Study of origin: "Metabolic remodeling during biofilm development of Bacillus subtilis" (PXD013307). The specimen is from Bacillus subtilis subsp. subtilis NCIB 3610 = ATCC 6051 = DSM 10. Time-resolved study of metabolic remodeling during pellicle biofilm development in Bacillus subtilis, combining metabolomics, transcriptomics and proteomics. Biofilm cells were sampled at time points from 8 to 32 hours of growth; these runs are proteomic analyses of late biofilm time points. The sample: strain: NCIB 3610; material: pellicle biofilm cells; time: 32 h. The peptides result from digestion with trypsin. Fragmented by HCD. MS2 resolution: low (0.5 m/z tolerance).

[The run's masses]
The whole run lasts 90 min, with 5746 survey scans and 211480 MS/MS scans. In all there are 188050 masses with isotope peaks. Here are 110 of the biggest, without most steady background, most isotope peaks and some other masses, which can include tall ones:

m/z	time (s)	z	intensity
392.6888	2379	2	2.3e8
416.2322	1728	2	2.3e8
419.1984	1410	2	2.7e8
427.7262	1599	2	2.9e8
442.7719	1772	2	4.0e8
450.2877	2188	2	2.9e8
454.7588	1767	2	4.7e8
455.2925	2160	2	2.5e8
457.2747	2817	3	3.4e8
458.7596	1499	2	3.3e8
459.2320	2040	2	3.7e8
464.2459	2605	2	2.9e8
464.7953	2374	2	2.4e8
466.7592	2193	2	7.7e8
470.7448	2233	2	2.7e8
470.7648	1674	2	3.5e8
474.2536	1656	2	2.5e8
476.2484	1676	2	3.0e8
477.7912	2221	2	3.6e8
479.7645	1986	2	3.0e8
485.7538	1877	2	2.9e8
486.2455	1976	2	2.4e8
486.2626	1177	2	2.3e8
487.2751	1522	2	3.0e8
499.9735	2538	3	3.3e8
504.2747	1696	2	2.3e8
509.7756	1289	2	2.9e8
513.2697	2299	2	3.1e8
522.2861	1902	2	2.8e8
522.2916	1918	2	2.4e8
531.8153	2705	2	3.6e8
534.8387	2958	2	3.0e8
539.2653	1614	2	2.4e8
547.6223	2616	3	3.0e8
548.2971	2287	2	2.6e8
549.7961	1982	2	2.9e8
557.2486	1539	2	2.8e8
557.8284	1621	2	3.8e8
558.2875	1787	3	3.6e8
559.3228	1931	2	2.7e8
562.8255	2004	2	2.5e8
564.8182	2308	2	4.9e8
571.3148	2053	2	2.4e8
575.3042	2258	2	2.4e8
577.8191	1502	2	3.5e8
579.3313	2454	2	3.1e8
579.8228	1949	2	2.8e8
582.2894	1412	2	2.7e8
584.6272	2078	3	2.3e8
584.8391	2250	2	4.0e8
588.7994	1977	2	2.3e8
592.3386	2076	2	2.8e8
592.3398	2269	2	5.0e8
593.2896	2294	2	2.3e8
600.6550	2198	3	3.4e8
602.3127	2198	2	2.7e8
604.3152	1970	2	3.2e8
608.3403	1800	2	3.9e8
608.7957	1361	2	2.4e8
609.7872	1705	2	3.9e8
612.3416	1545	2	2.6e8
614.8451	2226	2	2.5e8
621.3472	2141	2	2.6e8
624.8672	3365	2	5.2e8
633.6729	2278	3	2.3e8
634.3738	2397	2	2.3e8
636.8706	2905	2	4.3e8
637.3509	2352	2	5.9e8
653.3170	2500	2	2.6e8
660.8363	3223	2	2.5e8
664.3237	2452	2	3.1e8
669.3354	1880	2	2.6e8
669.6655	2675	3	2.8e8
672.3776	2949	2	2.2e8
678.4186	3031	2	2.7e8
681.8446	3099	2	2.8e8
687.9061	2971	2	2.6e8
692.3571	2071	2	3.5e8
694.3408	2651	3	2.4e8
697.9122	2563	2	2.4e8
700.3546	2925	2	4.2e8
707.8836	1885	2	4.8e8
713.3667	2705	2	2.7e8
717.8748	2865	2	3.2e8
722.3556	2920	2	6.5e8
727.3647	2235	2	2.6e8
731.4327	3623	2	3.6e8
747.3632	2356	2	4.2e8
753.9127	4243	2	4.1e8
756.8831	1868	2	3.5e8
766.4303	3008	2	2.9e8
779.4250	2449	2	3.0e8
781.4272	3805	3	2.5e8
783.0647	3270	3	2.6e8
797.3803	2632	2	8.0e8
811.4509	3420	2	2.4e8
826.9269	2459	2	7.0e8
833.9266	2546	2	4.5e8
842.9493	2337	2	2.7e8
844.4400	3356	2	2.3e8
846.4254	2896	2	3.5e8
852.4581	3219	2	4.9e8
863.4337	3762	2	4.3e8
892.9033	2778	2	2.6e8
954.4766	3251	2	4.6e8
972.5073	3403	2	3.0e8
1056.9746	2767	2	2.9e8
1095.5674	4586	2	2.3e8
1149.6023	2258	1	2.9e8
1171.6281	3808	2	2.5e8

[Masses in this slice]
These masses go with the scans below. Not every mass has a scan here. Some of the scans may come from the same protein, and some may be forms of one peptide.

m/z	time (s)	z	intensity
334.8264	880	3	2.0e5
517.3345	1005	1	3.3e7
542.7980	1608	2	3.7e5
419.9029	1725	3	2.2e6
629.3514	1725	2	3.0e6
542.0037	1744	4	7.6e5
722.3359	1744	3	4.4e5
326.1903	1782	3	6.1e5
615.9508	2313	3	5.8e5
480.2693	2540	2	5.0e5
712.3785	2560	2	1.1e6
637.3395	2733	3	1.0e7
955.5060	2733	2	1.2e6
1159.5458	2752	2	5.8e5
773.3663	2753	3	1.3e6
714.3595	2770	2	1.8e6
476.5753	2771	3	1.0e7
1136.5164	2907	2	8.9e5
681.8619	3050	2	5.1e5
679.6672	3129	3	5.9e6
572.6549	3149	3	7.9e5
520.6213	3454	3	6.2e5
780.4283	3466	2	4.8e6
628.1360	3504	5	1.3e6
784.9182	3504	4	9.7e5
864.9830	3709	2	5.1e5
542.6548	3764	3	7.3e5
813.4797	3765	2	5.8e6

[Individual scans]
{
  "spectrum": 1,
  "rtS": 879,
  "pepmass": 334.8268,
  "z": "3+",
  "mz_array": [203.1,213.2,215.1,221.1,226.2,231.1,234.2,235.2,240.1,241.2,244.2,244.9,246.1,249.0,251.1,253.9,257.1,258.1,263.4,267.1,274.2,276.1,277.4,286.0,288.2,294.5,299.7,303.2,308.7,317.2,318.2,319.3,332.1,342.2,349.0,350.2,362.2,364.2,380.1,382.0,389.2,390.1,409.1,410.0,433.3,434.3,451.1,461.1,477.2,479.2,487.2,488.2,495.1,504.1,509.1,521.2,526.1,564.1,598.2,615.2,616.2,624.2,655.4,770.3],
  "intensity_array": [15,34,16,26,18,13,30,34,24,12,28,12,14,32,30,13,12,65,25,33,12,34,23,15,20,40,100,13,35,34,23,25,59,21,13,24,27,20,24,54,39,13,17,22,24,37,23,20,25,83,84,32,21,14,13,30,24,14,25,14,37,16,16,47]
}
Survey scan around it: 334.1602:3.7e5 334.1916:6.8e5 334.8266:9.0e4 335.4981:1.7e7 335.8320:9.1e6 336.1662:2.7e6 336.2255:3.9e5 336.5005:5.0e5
Sequence: no confident match

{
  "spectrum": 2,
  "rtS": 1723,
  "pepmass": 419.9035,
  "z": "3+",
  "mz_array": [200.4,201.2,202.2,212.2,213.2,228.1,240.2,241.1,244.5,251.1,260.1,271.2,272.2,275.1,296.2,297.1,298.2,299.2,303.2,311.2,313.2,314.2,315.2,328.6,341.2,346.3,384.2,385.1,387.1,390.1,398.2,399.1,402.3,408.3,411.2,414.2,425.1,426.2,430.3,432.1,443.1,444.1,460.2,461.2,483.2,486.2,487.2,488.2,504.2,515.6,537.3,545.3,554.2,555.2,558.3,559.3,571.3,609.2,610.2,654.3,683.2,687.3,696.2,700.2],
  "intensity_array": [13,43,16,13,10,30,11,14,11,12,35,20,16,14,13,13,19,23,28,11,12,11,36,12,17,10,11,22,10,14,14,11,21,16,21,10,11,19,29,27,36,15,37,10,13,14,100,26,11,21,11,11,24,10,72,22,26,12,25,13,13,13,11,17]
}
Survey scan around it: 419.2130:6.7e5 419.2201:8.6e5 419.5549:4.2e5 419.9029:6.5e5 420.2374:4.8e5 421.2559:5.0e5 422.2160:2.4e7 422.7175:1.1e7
Sequence: KWQQEAGGLIK, firm, 98%
Annotation: y2 at 260.1 | b2 at 315.2 | y8^2+ at 408.3 | b3-H2O at 425.1 | y4 at 430.3 | b8^2+ or b3 at 443.1 | y5 at 487.2 | y5 iso1 at 488.2 | b4-NH3 at 554.2 | b4-NH3 iso1 at 555.2 | y6 at 558.3 | y6 iso1 at 559.3 | b4 at 571.3 | y7 at 687.3 | b5 at 700.2

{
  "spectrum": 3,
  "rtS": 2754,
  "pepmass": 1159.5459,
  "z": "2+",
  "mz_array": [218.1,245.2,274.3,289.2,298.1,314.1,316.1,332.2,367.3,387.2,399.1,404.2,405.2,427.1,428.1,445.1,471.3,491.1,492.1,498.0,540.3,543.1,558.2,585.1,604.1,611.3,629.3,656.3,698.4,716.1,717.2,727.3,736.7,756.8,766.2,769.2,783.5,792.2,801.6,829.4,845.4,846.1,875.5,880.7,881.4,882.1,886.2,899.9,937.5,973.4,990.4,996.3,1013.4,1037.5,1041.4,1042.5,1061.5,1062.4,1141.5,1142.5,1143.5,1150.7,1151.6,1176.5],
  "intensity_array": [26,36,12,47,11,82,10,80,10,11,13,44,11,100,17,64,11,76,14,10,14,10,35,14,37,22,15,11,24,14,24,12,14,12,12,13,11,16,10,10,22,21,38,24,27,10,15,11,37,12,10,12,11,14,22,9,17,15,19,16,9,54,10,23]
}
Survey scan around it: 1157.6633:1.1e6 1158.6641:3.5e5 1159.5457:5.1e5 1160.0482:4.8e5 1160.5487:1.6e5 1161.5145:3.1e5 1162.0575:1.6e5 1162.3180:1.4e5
Sequence: DESIIASMGHTDADSALLSDAAK, firm, 99%
Annotation: y2 at 218.1 | b2 at 245.2 | y3 at 289.2 | b3-H2O at 314.1 | b3 at 332.2 | y4 at 404.2 | y4 iso1 at 405.2 | b4-H2O at 427.1 | b4-H2O iso1 at 428.1 | b4 at 445.1 | y5 at 491.1 | y5 iso1 at 492.1 | b5-H2O at 540.3 | b5 at 558.2 | y6 at 604.1 | b6-H2O at 611.3 | b6 at 629.3 | b7-H2O at 698.4 | b7 at 716.1 | y7 at 717.2 | b8-H2O at 829.4 | y17^2+ at 845.4 | y9 at 875.5 | y19^2+ at 937.5 | y10-NH3 at 973.4 | y10 at 990.4 | a10 at 1013.4 | y21^2+ at 1037.5 | b10 at 1041.4 | b10 iso1 at 1042.5 | y11 at 1061.5 | parent-H2O^2+ at 1150.7 | y12 at 1176.5

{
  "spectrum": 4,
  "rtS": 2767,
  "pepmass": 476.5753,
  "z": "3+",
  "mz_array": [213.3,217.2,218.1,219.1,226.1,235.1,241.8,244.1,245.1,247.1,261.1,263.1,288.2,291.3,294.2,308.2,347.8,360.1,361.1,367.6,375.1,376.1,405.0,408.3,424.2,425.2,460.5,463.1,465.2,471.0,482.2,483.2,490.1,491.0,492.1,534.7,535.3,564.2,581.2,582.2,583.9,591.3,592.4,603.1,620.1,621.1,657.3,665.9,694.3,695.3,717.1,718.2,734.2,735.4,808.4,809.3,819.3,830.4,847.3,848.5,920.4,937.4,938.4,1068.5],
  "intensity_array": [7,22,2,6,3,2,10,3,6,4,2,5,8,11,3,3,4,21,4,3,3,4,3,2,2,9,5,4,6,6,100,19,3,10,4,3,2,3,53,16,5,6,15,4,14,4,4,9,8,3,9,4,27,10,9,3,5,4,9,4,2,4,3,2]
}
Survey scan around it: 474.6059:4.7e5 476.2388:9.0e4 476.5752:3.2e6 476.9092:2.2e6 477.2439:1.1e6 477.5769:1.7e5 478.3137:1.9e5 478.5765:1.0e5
Sequence: PFDMENLVGHIR, good, 90%
Annotation: a2 at 217.2 | y4^2+ at 241.8 | b2 at 245.1 | y2 at 288.2 | y5^2+ at 291.3 | y6^2+ at 347.8 | b3 at 360.1 | b3 iso1 at 361.1 | b6^2+ at 367.6 | b7^2+ at 424.2 | y3 at 425.2 | y4 at 482.2 | y4 iso1 at 483.2 | b4 at 491.0 | b4 iso1 at 492.1 | y9^2+ at 534.7 | y5-NH3 at 564.2 | y5 at 581.2 | y5 iso1 at 582.2 | y10^2+ at 592.4 | b5 at 620.1 | b5 iso1 at 621.1 | y11^2+ at 665.9 | y6 at 694.3 | y6 iso1 at 695.3 | b6-NH3 at 717.1 | b6-NH3 iso1 at 718.2 | b6 at 734.2 | b6 iso1 at 735.4 | y7 at 808.4 | y7 iso1 at 809.3 | b7 at 847.3 | b7 iso1 at 848.5 | y8 at 937.4 | y8 iso1 at 938.4 | y9 at 1068.5

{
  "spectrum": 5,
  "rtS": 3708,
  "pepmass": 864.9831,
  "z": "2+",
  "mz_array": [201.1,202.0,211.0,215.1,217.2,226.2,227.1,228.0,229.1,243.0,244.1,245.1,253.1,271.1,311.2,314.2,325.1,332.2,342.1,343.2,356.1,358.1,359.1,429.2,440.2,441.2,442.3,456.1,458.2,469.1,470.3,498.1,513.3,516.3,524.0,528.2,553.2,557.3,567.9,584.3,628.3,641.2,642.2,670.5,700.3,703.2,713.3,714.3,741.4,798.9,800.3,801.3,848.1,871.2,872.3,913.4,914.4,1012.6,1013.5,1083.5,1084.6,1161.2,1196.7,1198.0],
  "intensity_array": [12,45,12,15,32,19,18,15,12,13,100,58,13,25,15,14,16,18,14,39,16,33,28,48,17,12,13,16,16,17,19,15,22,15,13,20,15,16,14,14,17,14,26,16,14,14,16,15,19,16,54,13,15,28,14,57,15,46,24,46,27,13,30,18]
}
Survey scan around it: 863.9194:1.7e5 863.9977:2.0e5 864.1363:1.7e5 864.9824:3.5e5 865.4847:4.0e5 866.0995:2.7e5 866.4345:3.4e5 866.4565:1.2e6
Sequence: NSSPFLAVLSAEGIVPK, firm, 99%
Annotation: b2 at 202.0 | y2-H2O at 226.2 | y2 at 244.1 | b3-H2O at 271.1 | y3-H2O at 325.1 | y3 at 343.2 | a4 at 358.1 | y5 at 513.3 | b6-H2O at 628.3 | y6 at 642.2 | b7-NH3 at 700.3 | y7 at 713.3 | y8 at 800.3 | y8 iso1 at 801.3 | y9 at 913.4 | y9 iso1 at 914.4 | y10 at 1012.6 | y10 iso1 at 1013.5 | y11 at 1083.5 | y11 iso1 at 1084.6 | y12 at 1196.7

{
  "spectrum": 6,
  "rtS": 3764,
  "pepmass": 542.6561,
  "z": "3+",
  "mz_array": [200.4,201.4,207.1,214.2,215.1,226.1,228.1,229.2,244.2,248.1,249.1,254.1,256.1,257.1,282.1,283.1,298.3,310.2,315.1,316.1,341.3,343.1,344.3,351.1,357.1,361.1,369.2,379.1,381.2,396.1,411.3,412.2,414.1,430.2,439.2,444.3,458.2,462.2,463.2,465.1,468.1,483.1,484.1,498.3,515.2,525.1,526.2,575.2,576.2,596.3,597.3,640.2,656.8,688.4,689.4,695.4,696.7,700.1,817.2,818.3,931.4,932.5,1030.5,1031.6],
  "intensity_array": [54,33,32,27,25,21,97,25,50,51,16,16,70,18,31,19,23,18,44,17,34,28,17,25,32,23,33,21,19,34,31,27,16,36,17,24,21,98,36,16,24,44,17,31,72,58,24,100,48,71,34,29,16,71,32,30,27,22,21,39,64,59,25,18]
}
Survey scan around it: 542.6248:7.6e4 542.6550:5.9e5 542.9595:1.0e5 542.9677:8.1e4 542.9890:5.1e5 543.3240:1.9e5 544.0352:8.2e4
Sequence: NISPAIVNELITLTK, firm, 99%
Annotation: b2 at 228.1 | y2 at 248.1 | b3 at 315.1 | y3-H2O at 343.1 | y3 at 361.1 | y4-H2O at 444.3 | y4 at 462.2 | y4 iso1 at 463.2 | b5 at 483.1 | b5 iso1 at 484.1 | y5 at 575.2 | y5 iso1 at 576.2 | b6 at 596.3 | b6 iso1 at 597.3 | y12^2+ at 656.8 | y6 at 688.4 | y6 iso1 at 689.4 | b7 at 695.4 | y13^2+ at 700.1 | y8 at 931.4 | y9 at 1030.5 | y9 iso1 at 1031.6

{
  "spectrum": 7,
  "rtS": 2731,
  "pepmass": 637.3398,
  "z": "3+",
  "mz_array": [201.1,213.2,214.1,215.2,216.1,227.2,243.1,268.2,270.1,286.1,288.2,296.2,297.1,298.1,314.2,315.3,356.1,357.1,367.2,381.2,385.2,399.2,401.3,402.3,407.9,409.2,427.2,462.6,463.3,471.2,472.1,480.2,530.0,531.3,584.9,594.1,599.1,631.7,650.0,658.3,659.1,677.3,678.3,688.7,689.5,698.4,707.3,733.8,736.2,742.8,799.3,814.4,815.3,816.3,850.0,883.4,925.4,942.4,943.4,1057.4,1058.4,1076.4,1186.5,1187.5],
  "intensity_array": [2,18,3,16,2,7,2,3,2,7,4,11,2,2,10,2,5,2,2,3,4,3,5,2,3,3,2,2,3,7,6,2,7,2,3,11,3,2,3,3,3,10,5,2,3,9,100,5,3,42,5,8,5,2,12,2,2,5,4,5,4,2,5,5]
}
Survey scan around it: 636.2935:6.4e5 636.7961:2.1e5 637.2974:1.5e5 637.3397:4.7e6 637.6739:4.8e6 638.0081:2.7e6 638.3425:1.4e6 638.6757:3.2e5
Sequence: IVTLAPEEDQHFELIR, firm, 99%
Annotation: y3^2+ at 201.1 | b2 at 213.2 | y2-H2O at 270.1 | a3 at 286.1 | y2 at 288.2 | b3-H2O at 296.2 | b3 at 314.2 | y3 at 401.3 | y3 iso1 at 402.3 | b4-H2O at 409.2 | b4 at 427.2 | y9^2+ at 594.1 | y10^2+ at 658.3 | y5 at 677.3 | y5 iso1 at 678.3 | y11^2+ at 707.3 | y12^2+ at 742.8 | y6 at 814.4 | y6 iso1 at 815.3 | y7-NH3 at 925.4 | y7 at 942.4 | y8 at 1057.4 | y8 iso1 at 1058.4 | y9 at 1186.5

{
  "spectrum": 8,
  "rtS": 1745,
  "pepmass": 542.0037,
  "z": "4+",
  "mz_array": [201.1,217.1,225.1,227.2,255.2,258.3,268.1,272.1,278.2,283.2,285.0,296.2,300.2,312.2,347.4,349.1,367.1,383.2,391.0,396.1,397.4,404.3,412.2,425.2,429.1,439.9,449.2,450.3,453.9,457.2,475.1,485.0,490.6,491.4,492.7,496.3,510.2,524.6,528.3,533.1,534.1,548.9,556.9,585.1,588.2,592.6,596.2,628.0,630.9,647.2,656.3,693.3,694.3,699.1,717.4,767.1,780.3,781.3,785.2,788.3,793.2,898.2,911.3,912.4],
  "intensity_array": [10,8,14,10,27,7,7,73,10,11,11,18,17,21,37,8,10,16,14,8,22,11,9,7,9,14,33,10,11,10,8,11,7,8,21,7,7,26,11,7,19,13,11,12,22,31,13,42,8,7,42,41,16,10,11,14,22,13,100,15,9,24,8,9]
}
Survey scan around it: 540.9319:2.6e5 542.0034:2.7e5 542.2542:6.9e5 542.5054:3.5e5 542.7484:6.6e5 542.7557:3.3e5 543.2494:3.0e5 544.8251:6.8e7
Sequence: AGASHMTHLYNAMSPFHHR, firm, 99%
Annotation: y3^2+ at 225.1 | b6^2+ at 278.2 | y2 at 312.2 | y5^2+ at 347.4 | b8^2+ at 397.4 | y3 at 449.2 | y3 iso1 at 450.3 | b9^2+ at 453.9 | y9^2+ at 548.9 | b11^2+ at 592.6 | y4 at 596.2 | b12^2+ at 628.0 | b7 at 656.3 | y5 at 693.3 | y5 iso1 at 694.3 | y6 at 780.3 | y6 iso1 at 781.3 | b15^2+ at 785.2 | y7 at 911.3

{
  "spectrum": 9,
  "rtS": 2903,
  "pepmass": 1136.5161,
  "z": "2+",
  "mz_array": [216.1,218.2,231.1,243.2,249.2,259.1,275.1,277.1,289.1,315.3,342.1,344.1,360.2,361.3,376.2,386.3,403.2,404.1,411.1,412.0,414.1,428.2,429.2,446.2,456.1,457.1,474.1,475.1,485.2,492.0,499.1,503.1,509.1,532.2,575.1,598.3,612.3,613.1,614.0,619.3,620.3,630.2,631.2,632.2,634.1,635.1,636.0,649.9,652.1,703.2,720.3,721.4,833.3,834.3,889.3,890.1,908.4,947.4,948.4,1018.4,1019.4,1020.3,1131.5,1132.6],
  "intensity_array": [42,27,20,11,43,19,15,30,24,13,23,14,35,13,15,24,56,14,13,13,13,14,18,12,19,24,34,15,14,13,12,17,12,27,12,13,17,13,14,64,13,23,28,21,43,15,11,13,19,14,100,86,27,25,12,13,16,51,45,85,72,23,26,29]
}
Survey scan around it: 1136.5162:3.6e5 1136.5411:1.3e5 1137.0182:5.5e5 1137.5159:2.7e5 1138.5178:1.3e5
Sequence: EFTNC[+57.0215]SWTDIANITSENAAK, firm, 99%
Annotation: y2 at 218.2 | a2 at 249.2 | b2-H2O at 259.1 | b2 at 277.1 | y3 at 289.1 | b3-H2O at 360.2 | y4 at 403.2 | y4 iso1 at 404.1 | b4-H2O at 474.1 | b4 at 492.0 | y5 at 532.2 | y6 at 619.3 | y6 iso1 at 620.3 | b5-H2O at 634.1 | b5 at 652.1 | y7 at 720.3 | y8 at 833.3 | b7-NH3 at 908.4 | y9 at 947.4 | y10 at 1018.4 | y11 at 1131.5

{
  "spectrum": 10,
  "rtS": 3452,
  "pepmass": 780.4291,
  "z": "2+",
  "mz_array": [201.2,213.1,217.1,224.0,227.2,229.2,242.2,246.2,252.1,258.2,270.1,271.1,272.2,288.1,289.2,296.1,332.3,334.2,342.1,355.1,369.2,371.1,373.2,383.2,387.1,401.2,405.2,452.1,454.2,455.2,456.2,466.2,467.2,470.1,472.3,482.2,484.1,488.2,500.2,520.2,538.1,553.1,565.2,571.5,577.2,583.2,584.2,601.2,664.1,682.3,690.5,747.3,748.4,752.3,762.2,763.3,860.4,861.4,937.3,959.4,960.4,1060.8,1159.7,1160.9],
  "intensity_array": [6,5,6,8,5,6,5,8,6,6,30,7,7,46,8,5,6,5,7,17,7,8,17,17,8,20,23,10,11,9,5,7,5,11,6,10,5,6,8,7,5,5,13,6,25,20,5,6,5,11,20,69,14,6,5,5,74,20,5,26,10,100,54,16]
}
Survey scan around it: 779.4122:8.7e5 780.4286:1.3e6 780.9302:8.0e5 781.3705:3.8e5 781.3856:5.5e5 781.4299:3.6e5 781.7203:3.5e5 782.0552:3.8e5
Sequence: ESAIVTVIGLGDVMR, firm, 99%
Annotation: b2 at 217.1 | b3-H2O at 270.1 | b3 at 288.1 | a4 at 373.2 | b4-H2O at 383.2 | y3-H2O at 387.1 | b4 at 401.2 | y3 at 405.2 | a5 at 472.3 | b5-H2O at 482.2 | b5 at 500.2 | y4 at 520.2 | y5 at 577.2 | b6-H2O at 583.2 | b6-H2O iso1 at 584.2 | b6 at 601.2 | b7-H2O at 682.3 | y6 at 690.5 | y7 at 747.3 | y7 iso1 at 748.4 | y8 at 860.4 | y8 iso1 at 861.4 | y9 at 959.4 | y9 iso1 at 960.4 | y10 at 1060.8 | y11 at 1159.7 | y11 iso1 at 1160.9

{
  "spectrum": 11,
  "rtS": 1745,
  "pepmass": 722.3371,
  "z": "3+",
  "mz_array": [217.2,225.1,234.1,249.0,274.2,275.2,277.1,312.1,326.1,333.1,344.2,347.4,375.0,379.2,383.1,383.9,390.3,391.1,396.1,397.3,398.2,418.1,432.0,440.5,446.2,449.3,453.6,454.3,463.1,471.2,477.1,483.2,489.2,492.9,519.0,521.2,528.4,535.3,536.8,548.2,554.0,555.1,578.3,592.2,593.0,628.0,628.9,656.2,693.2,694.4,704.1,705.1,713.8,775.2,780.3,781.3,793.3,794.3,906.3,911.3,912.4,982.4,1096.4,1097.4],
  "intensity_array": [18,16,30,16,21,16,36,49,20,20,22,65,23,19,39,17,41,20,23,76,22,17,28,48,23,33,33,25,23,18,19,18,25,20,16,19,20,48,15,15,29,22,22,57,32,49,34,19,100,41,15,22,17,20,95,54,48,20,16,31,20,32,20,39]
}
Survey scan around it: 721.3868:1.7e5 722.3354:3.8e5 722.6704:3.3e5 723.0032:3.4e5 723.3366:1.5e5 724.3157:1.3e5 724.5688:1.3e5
The same neutral mass as scan 8, in a different charge state and at about the same time. Recurring here: that scan's b9^2+, b11^2+, b12^2+, y2, y3, y3^2+, y6 and y7.
Sequence: AGASHMTHLYNAMSPFHHR, firm, 99%
Annotation: y3^2+ at 225.1 | y2 at 312.1 | a5 at 396.1 | b8^2+ at 397.3 | y3 at 449.3 | b9^2+ at 453.6 | b10^2+ at 535.3 | y4-H2O at 578.3 | b11^2+ at 592.2 | b12^2+ at 628.0 | b7 or y16^3+ at 656.2 | y5 or b13^2+ at 693.2 | b8-H2O at 775.2 | y6 at 780.3 | y6 iso1 at 781.3 | b8 at 793.3 | b8 iso1 at 794.3 | b9 at 906.3 | y7 at 911.3 | y7 iso1 at 912.4 | y8 at 982.4 | y9 at 1096.4

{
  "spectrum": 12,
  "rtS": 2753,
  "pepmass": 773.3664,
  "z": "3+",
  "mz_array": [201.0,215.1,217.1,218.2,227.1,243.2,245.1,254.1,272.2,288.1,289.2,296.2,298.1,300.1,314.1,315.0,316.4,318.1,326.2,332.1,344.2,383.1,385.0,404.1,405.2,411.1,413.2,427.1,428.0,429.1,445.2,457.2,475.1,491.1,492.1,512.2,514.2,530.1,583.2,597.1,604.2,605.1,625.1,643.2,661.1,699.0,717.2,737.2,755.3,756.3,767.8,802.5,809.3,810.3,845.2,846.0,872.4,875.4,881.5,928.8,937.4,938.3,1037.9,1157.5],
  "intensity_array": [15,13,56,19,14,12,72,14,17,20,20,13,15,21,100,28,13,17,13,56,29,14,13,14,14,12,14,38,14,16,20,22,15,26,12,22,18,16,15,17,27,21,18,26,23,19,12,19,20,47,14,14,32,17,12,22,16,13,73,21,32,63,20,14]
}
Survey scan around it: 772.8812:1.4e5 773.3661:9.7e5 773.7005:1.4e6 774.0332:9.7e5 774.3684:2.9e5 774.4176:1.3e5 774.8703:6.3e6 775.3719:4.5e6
The same neutral mass as scan 3, at another charge and at about the same time. The peaks in common include that scan's y3, y4, y5, y6, y7, y9, y19^2+ and y21^2+.
Sequence: DESIIASMGHTDADSALLSDAAK, firm, 99%
Annotation: a2 at 217.1 | b2-H2O at 227.1 | b2 at 245.1 | y3-NH3 at 272.2 | y3 at 289.2 | b3-H2O at 314.1 | b3 at 332.1 | y4 at 404.1 | b4-H2O at 427.1 | b4-H2O iso1 at 428.0 | b4 at 445.2 | y5 at 491.1 | y6 at 604.2 | y7 at 717.2 | y9 at 875.4 | y19^2+ at 937.4 | y21^2+ at 1037.9

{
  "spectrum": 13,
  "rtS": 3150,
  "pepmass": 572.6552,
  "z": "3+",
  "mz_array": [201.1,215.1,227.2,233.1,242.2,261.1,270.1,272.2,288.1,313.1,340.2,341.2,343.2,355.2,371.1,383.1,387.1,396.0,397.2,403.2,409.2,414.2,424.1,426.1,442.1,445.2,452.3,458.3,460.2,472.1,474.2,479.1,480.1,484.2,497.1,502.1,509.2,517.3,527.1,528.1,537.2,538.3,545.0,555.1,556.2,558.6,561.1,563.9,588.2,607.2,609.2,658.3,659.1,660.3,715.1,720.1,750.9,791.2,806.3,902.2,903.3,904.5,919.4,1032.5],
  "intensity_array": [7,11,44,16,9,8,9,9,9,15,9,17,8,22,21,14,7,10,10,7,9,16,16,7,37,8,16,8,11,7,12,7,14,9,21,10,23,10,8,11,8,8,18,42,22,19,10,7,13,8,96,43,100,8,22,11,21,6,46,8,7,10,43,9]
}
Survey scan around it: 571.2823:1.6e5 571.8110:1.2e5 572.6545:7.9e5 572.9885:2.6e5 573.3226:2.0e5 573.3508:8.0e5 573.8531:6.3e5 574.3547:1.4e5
Sequence: ESAIVTVIGLGDVMRR, firm, 99%
Annotation: b3-H2O at 270.1 | b3 at 288.1 | y2-H2O at 313.1 | b4-H2O at 383.1 | y3-NH3 at 445.2 | y8^2+ at 452.3 | y9^2+ at 509.2 | y10^2+ at 558.6 | y11^2+ at 609.2 | y12^2+ at 658.3 | y13^2+ at 715.1 | y14^2+ at 750.9

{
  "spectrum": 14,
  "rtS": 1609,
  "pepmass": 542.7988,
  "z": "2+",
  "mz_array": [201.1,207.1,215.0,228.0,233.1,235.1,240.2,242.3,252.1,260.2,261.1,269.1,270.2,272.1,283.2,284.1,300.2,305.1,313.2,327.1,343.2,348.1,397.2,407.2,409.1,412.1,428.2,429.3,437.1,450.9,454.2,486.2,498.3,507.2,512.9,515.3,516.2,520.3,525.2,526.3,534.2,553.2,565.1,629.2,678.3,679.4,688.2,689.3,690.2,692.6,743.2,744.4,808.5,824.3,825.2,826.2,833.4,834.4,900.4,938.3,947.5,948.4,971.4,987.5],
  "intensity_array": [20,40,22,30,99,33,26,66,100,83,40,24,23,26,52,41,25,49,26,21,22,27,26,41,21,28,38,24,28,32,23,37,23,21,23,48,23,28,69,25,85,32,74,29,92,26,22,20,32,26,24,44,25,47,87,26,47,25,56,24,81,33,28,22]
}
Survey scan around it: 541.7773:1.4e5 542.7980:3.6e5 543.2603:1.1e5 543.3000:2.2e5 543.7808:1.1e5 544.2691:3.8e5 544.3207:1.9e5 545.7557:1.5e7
Sequence: HNGQQLFLK, firm, 99%
Annotation: b2-NH3 at 235.1 | b2 at 252.1 | y2 at 260.2 | y3 at 407.2 | b4 at 437.1 | y4 at 520.3 | b5 at 565.1 | b6 at 678.3 | b6 iso1 at 679.4 | b7 at 825.2 | b7 iso1 at 826.2 | y7 at 833.4 | y7 iso1 at 834.4 | b8 at 938.3 | y8 at 947.5 | y8 iso1 at 948.4

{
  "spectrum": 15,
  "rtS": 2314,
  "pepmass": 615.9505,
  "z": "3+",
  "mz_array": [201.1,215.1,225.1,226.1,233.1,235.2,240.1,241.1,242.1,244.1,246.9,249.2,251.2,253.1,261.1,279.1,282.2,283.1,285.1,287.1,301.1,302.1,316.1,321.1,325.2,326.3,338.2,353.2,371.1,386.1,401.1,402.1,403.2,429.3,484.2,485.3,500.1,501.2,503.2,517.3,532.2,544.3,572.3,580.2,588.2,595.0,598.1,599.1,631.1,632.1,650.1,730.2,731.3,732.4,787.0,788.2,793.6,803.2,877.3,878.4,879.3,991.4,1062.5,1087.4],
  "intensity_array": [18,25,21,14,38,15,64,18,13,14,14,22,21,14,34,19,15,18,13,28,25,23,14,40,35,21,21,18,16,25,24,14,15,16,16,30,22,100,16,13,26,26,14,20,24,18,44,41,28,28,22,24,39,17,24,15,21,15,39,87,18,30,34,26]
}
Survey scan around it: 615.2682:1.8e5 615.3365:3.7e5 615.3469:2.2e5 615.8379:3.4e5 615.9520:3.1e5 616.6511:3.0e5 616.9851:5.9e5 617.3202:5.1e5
Sequence: MENGDVITAQHWMTGR, fair, 80%; another sequence or form, speculative, 20%
Annotation: a2 at 233.1 | b2 at 261.1 | y9^2+ at 544.3 | y15^3+ at 572.3 | y5 at 650.1 | y14^2+ at 793.6 | y9 at 1087.4

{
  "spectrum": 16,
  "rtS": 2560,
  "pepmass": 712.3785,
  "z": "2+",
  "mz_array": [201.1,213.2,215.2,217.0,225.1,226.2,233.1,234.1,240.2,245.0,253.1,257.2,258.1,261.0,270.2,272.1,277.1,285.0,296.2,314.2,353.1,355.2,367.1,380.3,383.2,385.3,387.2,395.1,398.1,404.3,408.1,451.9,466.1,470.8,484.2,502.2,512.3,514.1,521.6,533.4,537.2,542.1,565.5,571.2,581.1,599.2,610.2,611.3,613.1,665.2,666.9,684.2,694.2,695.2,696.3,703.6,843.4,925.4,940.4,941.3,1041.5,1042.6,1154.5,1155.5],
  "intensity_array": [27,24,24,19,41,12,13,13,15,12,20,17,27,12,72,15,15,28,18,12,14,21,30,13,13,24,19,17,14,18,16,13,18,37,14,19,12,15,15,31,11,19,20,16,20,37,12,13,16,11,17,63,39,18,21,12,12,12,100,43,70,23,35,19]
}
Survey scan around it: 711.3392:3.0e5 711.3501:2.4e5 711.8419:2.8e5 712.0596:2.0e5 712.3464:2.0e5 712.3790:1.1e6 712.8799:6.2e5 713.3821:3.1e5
Sequence: VAVITPFYEQEK, firm, 99%
Annotation: y2-H2O at 258.1 | b3 at 270.2 | a4 at 355.2 | b4 at 383.2 | y3-NH3 at 387.2 | y3 at 404.3 | y7^2+ at 470.8 | b5 at 484.2 | y4 at 533.4 | y5 at 696.3 | parent-H2O^2+ at 703.6 | y6 at 843.4 | y7 at 940.4 | y7 iso1 at 941.3 | y8 at 1041.5 | y8 iso1 at 1042.6 | y9 at 1154.5 | y9 iso1 at 1155.5

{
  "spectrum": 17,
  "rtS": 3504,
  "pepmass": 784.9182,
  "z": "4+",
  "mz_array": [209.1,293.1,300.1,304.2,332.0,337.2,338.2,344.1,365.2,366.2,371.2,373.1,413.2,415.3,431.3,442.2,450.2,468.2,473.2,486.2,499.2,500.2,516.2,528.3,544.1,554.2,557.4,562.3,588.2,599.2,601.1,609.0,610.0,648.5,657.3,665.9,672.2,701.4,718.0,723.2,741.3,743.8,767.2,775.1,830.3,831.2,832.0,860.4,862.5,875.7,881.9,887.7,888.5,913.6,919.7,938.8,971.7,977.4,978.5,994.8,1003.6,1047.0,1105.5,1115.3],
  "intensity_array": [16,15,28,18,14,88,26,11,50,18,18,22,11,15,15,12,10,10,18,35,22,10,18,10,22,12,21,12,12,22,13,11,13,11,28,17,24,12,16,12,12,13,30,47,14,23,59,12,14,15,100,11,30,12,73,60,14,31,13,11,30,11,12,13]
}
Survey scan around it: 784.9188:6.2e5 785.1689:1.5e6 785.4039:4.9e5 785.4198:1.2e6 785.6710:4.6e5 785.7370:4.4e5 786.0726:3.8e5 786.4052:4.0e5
Sequence: EPGVIGTALAHDGFVTELIADGIHSHPLAAK, good, 90%
Annotation: b2-H2O at 209.1 | b4-H2O at 365.2 | y5 at 499.2 | y12^2+ at 609.0 | b13^2+ at 610.0 | y8 at 860.4

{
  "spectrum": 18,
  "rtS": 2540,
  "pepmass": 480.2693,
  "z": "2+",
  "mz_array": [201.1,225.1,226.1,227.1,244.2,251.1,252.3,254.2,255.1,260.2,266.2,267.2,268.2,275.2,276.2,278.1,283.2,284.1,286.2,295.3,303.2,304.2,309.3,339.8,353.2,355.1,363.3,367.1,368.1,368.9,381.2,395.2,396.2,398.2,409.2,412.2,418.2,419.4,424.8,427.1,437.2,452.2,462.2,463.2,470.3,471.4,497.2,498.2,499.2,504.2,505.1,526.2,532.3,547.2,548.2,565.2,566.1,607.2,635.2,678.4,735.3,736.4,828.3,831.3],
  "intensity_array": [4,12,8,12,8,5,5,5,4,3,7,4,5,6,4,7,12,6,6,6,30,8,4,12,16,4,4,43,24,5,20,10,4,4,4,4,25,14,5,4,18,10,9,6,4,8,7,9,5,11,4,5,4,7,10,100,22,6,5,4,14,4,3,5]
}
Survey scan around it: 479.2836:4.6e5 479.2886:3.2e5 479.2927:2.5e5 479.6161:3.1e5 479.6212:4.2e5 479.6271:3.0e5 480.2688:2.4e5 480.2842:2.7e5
Sequence: [-17.0265]-QLGIFDRK, firm, 99%
Annotation: b2 at 225.1 | a3 at 254.2 | y4^2+ at 283.2 | y2-NH3 at 286.2 | y2 at 303.2 | y5^2+ at 339.8 | b4 at 395.2 | b4 iso1 at 396.2 | y3 at 418.2 | parent-H2O^2+ at 471.4 | y4 at 565.2 | y4 iso1 at 566.1 | y5 at 678.4 | y6 at 735.3 | y6 iso1 at 736.4

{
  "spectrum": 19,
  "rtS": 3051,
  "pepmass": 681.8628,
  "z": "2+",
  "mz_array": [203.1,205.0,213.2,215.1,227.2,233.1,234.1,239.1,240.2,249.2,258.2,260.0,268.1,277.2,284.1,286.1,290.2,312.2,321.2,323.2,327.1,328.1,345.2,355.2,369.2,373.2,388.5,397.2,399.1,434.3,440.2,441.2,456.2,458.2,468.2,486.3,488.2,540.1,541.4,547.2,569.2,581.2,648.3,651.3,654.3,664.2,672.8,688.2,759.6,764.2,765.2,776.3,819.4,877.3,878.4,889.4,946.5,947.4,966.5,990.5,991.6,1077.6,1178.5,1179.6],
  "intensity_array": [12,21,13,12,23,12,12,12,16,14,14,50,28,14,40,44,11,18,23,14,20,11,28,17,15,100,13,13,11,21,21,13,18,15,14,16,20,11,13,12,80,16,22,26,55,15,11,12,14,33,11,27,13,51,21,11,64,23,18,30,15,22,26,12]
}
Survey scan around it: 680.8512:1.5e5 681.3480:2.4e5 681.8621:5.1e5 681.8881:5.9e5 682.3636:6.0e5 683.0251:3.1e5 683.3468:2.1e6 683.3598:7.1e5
Sequence: SDGLLLLYDPEK, firm, 99%
Annotation: b2 at 203.1 | b3 at 260.0 | a4 at 345.2 | y3-H2O or b4-H2O at 355.2 | y3 at 373.2 | a5 at 458.2 | b5-H2O at 468.2 | b5 at 486.3 | y4 at 488.2 | y5 at 651.3 | parent-H2O^2+ at 672.8 | y6 at 764.2 | y6 iso1 at 765.2 | y7 at 877.3 | y7 iso1 at 878.4 | y8 or b9 at 990.5

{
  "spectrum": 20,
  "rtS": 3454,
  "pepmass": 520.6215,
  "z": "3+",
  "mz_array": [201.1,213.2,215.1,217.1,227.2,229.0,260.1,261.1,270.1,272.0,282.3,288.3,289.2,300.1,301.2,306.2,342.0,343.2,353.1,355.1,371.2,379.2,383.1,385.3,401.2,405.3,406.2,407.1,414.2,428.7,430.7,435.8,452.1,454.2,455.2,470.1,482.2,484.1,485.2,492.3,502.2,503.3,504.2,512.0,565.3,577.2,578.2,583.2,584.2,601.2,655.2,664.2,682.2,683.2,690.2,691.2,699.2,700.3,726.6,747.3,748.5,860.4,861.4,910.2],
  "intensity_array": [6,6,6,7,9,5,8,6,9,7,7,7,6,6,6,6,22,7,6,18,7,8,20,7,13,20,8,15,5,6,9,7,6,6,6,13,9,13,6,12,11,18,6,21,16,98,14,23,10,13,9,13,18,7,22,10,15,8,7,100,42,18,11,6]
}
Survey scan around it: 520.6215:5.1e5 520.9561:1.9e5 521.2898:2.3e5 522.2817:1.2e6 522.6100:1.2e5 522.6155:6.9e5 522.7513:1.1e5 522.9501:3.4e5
Same neutral mass as scan 10, at another charge and at about the same time. Shared peaks include that scan's b2, b4, b6, y3, y5, y6, y7 and y8.
Sequence: ESAIVTVIGLGDVMR, firm, 99%
Annotation: b2 at 217.1 | a3 at 260.1 | b3-H2O at 270.1 | y2 at 306.2 | b4-H2O at 383.1 | b4 at 401.2 | y3 at 405.3 | b8^2+ at 407.1 | y8^2+ at 430.7 | b9^2+ at 435.8 | b5-H2O at 482.2 | b10^2+ at 492.3 | y4-H2O at 502.2 | y5 at 577.2 | b6-H2O at 583.2 | b6-H2O iso1 at 584.2 | b6 at 601.2 | b7-H2O at 682.2 | b7-H2O iso1 at 683.2 | y6 at 690.2 | y6 iso1 at 691.2 | y7 at 747.3 | y8 at 860.4 | y8 iso1 at 861.4

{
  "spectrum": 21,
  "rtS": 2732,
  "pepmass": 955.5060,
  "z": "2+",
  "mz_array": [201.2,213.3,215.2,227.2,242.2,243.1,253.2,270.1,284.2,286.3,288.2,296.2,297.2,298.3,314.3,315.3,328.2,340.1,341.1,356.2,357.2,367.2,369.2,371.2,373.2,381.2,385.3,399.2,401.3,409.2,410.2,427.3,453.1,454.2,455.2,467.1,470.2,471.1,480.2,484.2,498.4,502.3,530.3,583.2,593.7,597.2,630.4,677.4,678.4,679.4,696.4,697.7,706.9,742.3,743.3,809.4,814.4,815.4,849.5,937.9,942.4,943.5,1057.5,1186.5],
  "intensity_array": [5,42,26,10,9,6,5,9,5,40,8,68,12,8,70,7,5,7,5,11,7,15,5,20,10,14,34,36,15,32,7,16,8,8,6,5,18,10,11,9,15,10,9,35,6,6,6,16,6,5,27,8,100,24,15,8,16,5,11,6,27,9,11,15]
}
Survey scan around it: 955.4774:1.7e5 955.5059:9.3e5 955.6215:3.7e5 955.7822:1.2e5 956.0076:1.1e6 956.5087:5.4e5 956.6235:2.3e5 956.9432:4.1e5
The same neutral mass as scan 7, at another charge and at about the same time. The peaks in common include that scan's y3, y5, y6, y7, y8, y9, y11^2+ and y12^2+.
Sequence: IVTLAPEEDQHFELIR, firm, 99%
Annotation: b2 at 213.3 | y2-H2O at 270.1 | a3 at 286.3 | y2 at 288.2 | b3-H2O at 296.2 | b3 at 314.3 | a4 at 399.2 | y3 at 401.3 | b4-H2O at 409.2 | b4-H2O iso1 at 410.2 | b4 at 427.3 | b5-H2O at 480.2 | b5 at 498.4 | y4 at 530.3 | y5 at 677.4 | y5 iso1 at 678.4 | a7 at 696.4 | y11^2+ at 706.9 | y12^2+ at 742.3 | y6 at 814.4 | y6 iso1 at 815.4 | y14^2+ at 849.5 | y7 at 942.4 | y7 iso1 at 943.5 | y8 at 1057.5 | y9 at 1186.5

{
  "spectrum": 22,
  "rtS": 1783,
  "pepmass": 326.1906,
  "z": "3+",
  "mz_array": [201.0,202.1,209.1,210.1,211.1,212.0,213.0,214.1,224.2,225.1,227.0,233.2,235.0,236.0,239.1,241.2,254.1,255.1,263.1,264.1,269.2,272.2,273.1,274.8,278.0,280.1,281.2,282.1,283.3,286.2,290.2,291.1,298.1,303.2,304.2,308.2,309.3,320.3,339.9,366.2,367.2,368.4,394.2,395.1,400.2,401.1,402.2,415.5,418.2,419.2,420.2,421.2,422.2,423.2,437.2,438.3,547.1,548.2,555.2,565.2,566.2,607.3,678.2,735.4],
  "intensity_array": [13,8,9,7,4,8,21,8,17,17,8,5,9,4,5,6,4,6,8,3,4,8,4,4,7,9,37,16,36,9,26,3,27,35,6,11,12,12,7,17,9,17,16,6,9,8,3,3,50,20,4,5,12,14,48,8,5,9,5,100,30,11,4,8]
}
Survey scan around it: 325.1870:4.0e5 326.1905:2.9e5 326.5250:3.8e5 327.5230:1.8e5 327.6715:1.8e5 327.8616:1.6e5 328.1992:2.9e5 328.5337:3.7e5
Compared with scan 18, this peptide measures about 17.03 Da heavier. Recurring here: that scan's y2, y3, y4, y4^2+, y5, y5^2+ and y6.
Sequence: QLGIFDRK, firm, 99%
Annotation: b2-H2O at 224.2 | b2-NH3 at 225.1 | b5^2+ at 280.1 | b3-H2O at 281.2 | y4^2+ at 283.3 | y2-NH3 at 286.2 | y2 at 303.2 | parent-H2O^3+ at 320.3 | y5^2+ at 339.9 | y6^2+ at 368.4 | y3-H2O at 400.2 | y3 at 418.2 | y4 at 565.2 | y4 iso1 at 566.2 | y5 at 678.2 | y6 at 735.4

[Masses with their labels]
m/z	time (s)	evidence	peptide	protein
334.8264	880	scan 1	unlabelled	-
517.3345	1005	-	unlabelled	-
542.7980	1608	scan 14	HNGQQLFLK	ccrZ
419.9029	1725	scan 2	KWQQEAGGLIK	nagA
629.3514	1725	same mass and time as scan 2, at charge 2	KWQQEAGGLIK	nagA
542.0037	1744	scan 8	AGASHMTHLYNAMSPFHHR	nagA
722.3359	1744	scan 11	AGASHMTHLYNAMSPFHHR	nagA
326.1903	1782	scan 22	QLGIFDRK	nagA
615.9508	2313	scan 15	MENGDVITAQHWMTGR (uncertain)	ccrZ, if the peptide is right
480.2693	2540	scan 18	[-17.0265]-QLGIFDRK	nagA
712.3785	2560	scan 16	VAVITPFYEQEK	ypsA
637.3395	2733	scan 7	IVTLAPEEDQHFELIR	nagA
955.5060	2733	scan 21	IVTLAPEEDQHFELIR	nagA
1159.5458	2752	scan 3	DESIIASMGHTDADSALLSDAAK	nagA
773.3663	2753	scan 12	DESIIASMGHTDADSALLSDAAK	nagA
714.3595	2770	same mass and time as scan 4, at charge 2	PFDMENLVGHIR	spo0A
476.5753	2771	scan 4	PFDMENLVGHIR	spo0A
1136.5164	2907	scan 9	EFTNC[+57.0215]SWTDIANITSENAAK	nagA
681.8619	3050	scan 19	SDGLLLLYDPEK	ypsA
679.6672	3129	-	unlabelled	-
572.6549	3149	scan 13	ESAIVTVIGLGDVMRR	artQ
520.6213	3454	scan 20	ESAIVTVIGLGDVMR	artQ
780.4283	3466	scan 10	ESAIVTVIGLGDVMR	artQ
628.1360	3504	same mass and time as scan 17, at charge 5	EPGVIGTALAHDGFVTELIADGIHSHPLAAK	nagA
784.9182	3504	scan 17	EPGVIGTALAHDGFVTELIADGIHSHPLAAK	nagA
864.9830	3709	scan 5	NSSPFLAVLSAEGIVPK	ccrZ
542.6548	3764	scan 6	NISPAIVNELITLTK	artQ
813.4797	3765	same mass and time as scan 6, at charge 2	NISPAIVNELITLTK	artQ

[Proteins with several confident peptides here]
- Scans 2, 3, 7, 8, 9, 11, 12, 17, 18, 21 and 22: 7 peptides of N-acetylglucosamine-6-phosphate deacetylase (nagA, O34450). These scans cover residues 163-189, 193-265 and 330-357 of its 396 residues.
- Scans 5 and 14: 2 peptides of Cell cycle regulator CcrZ (ccrZ, C0SPC1). These scans cover residues 33-41 and 43-59 of its 269 residues. Scan 15 may belong here too.
- Scans 6, 10, 13 and 20: 3 peptides of Arginine transport system permease protein ArtQ (artQ, P54536). These scans cover residues 145-175 of its 219 residues.
- Scans 16 and 19: 2 peptides of UPF0398 protein YpsA (ypsA, P50838). These scans cover residues 74-85 and 130-141 of its 180 residues.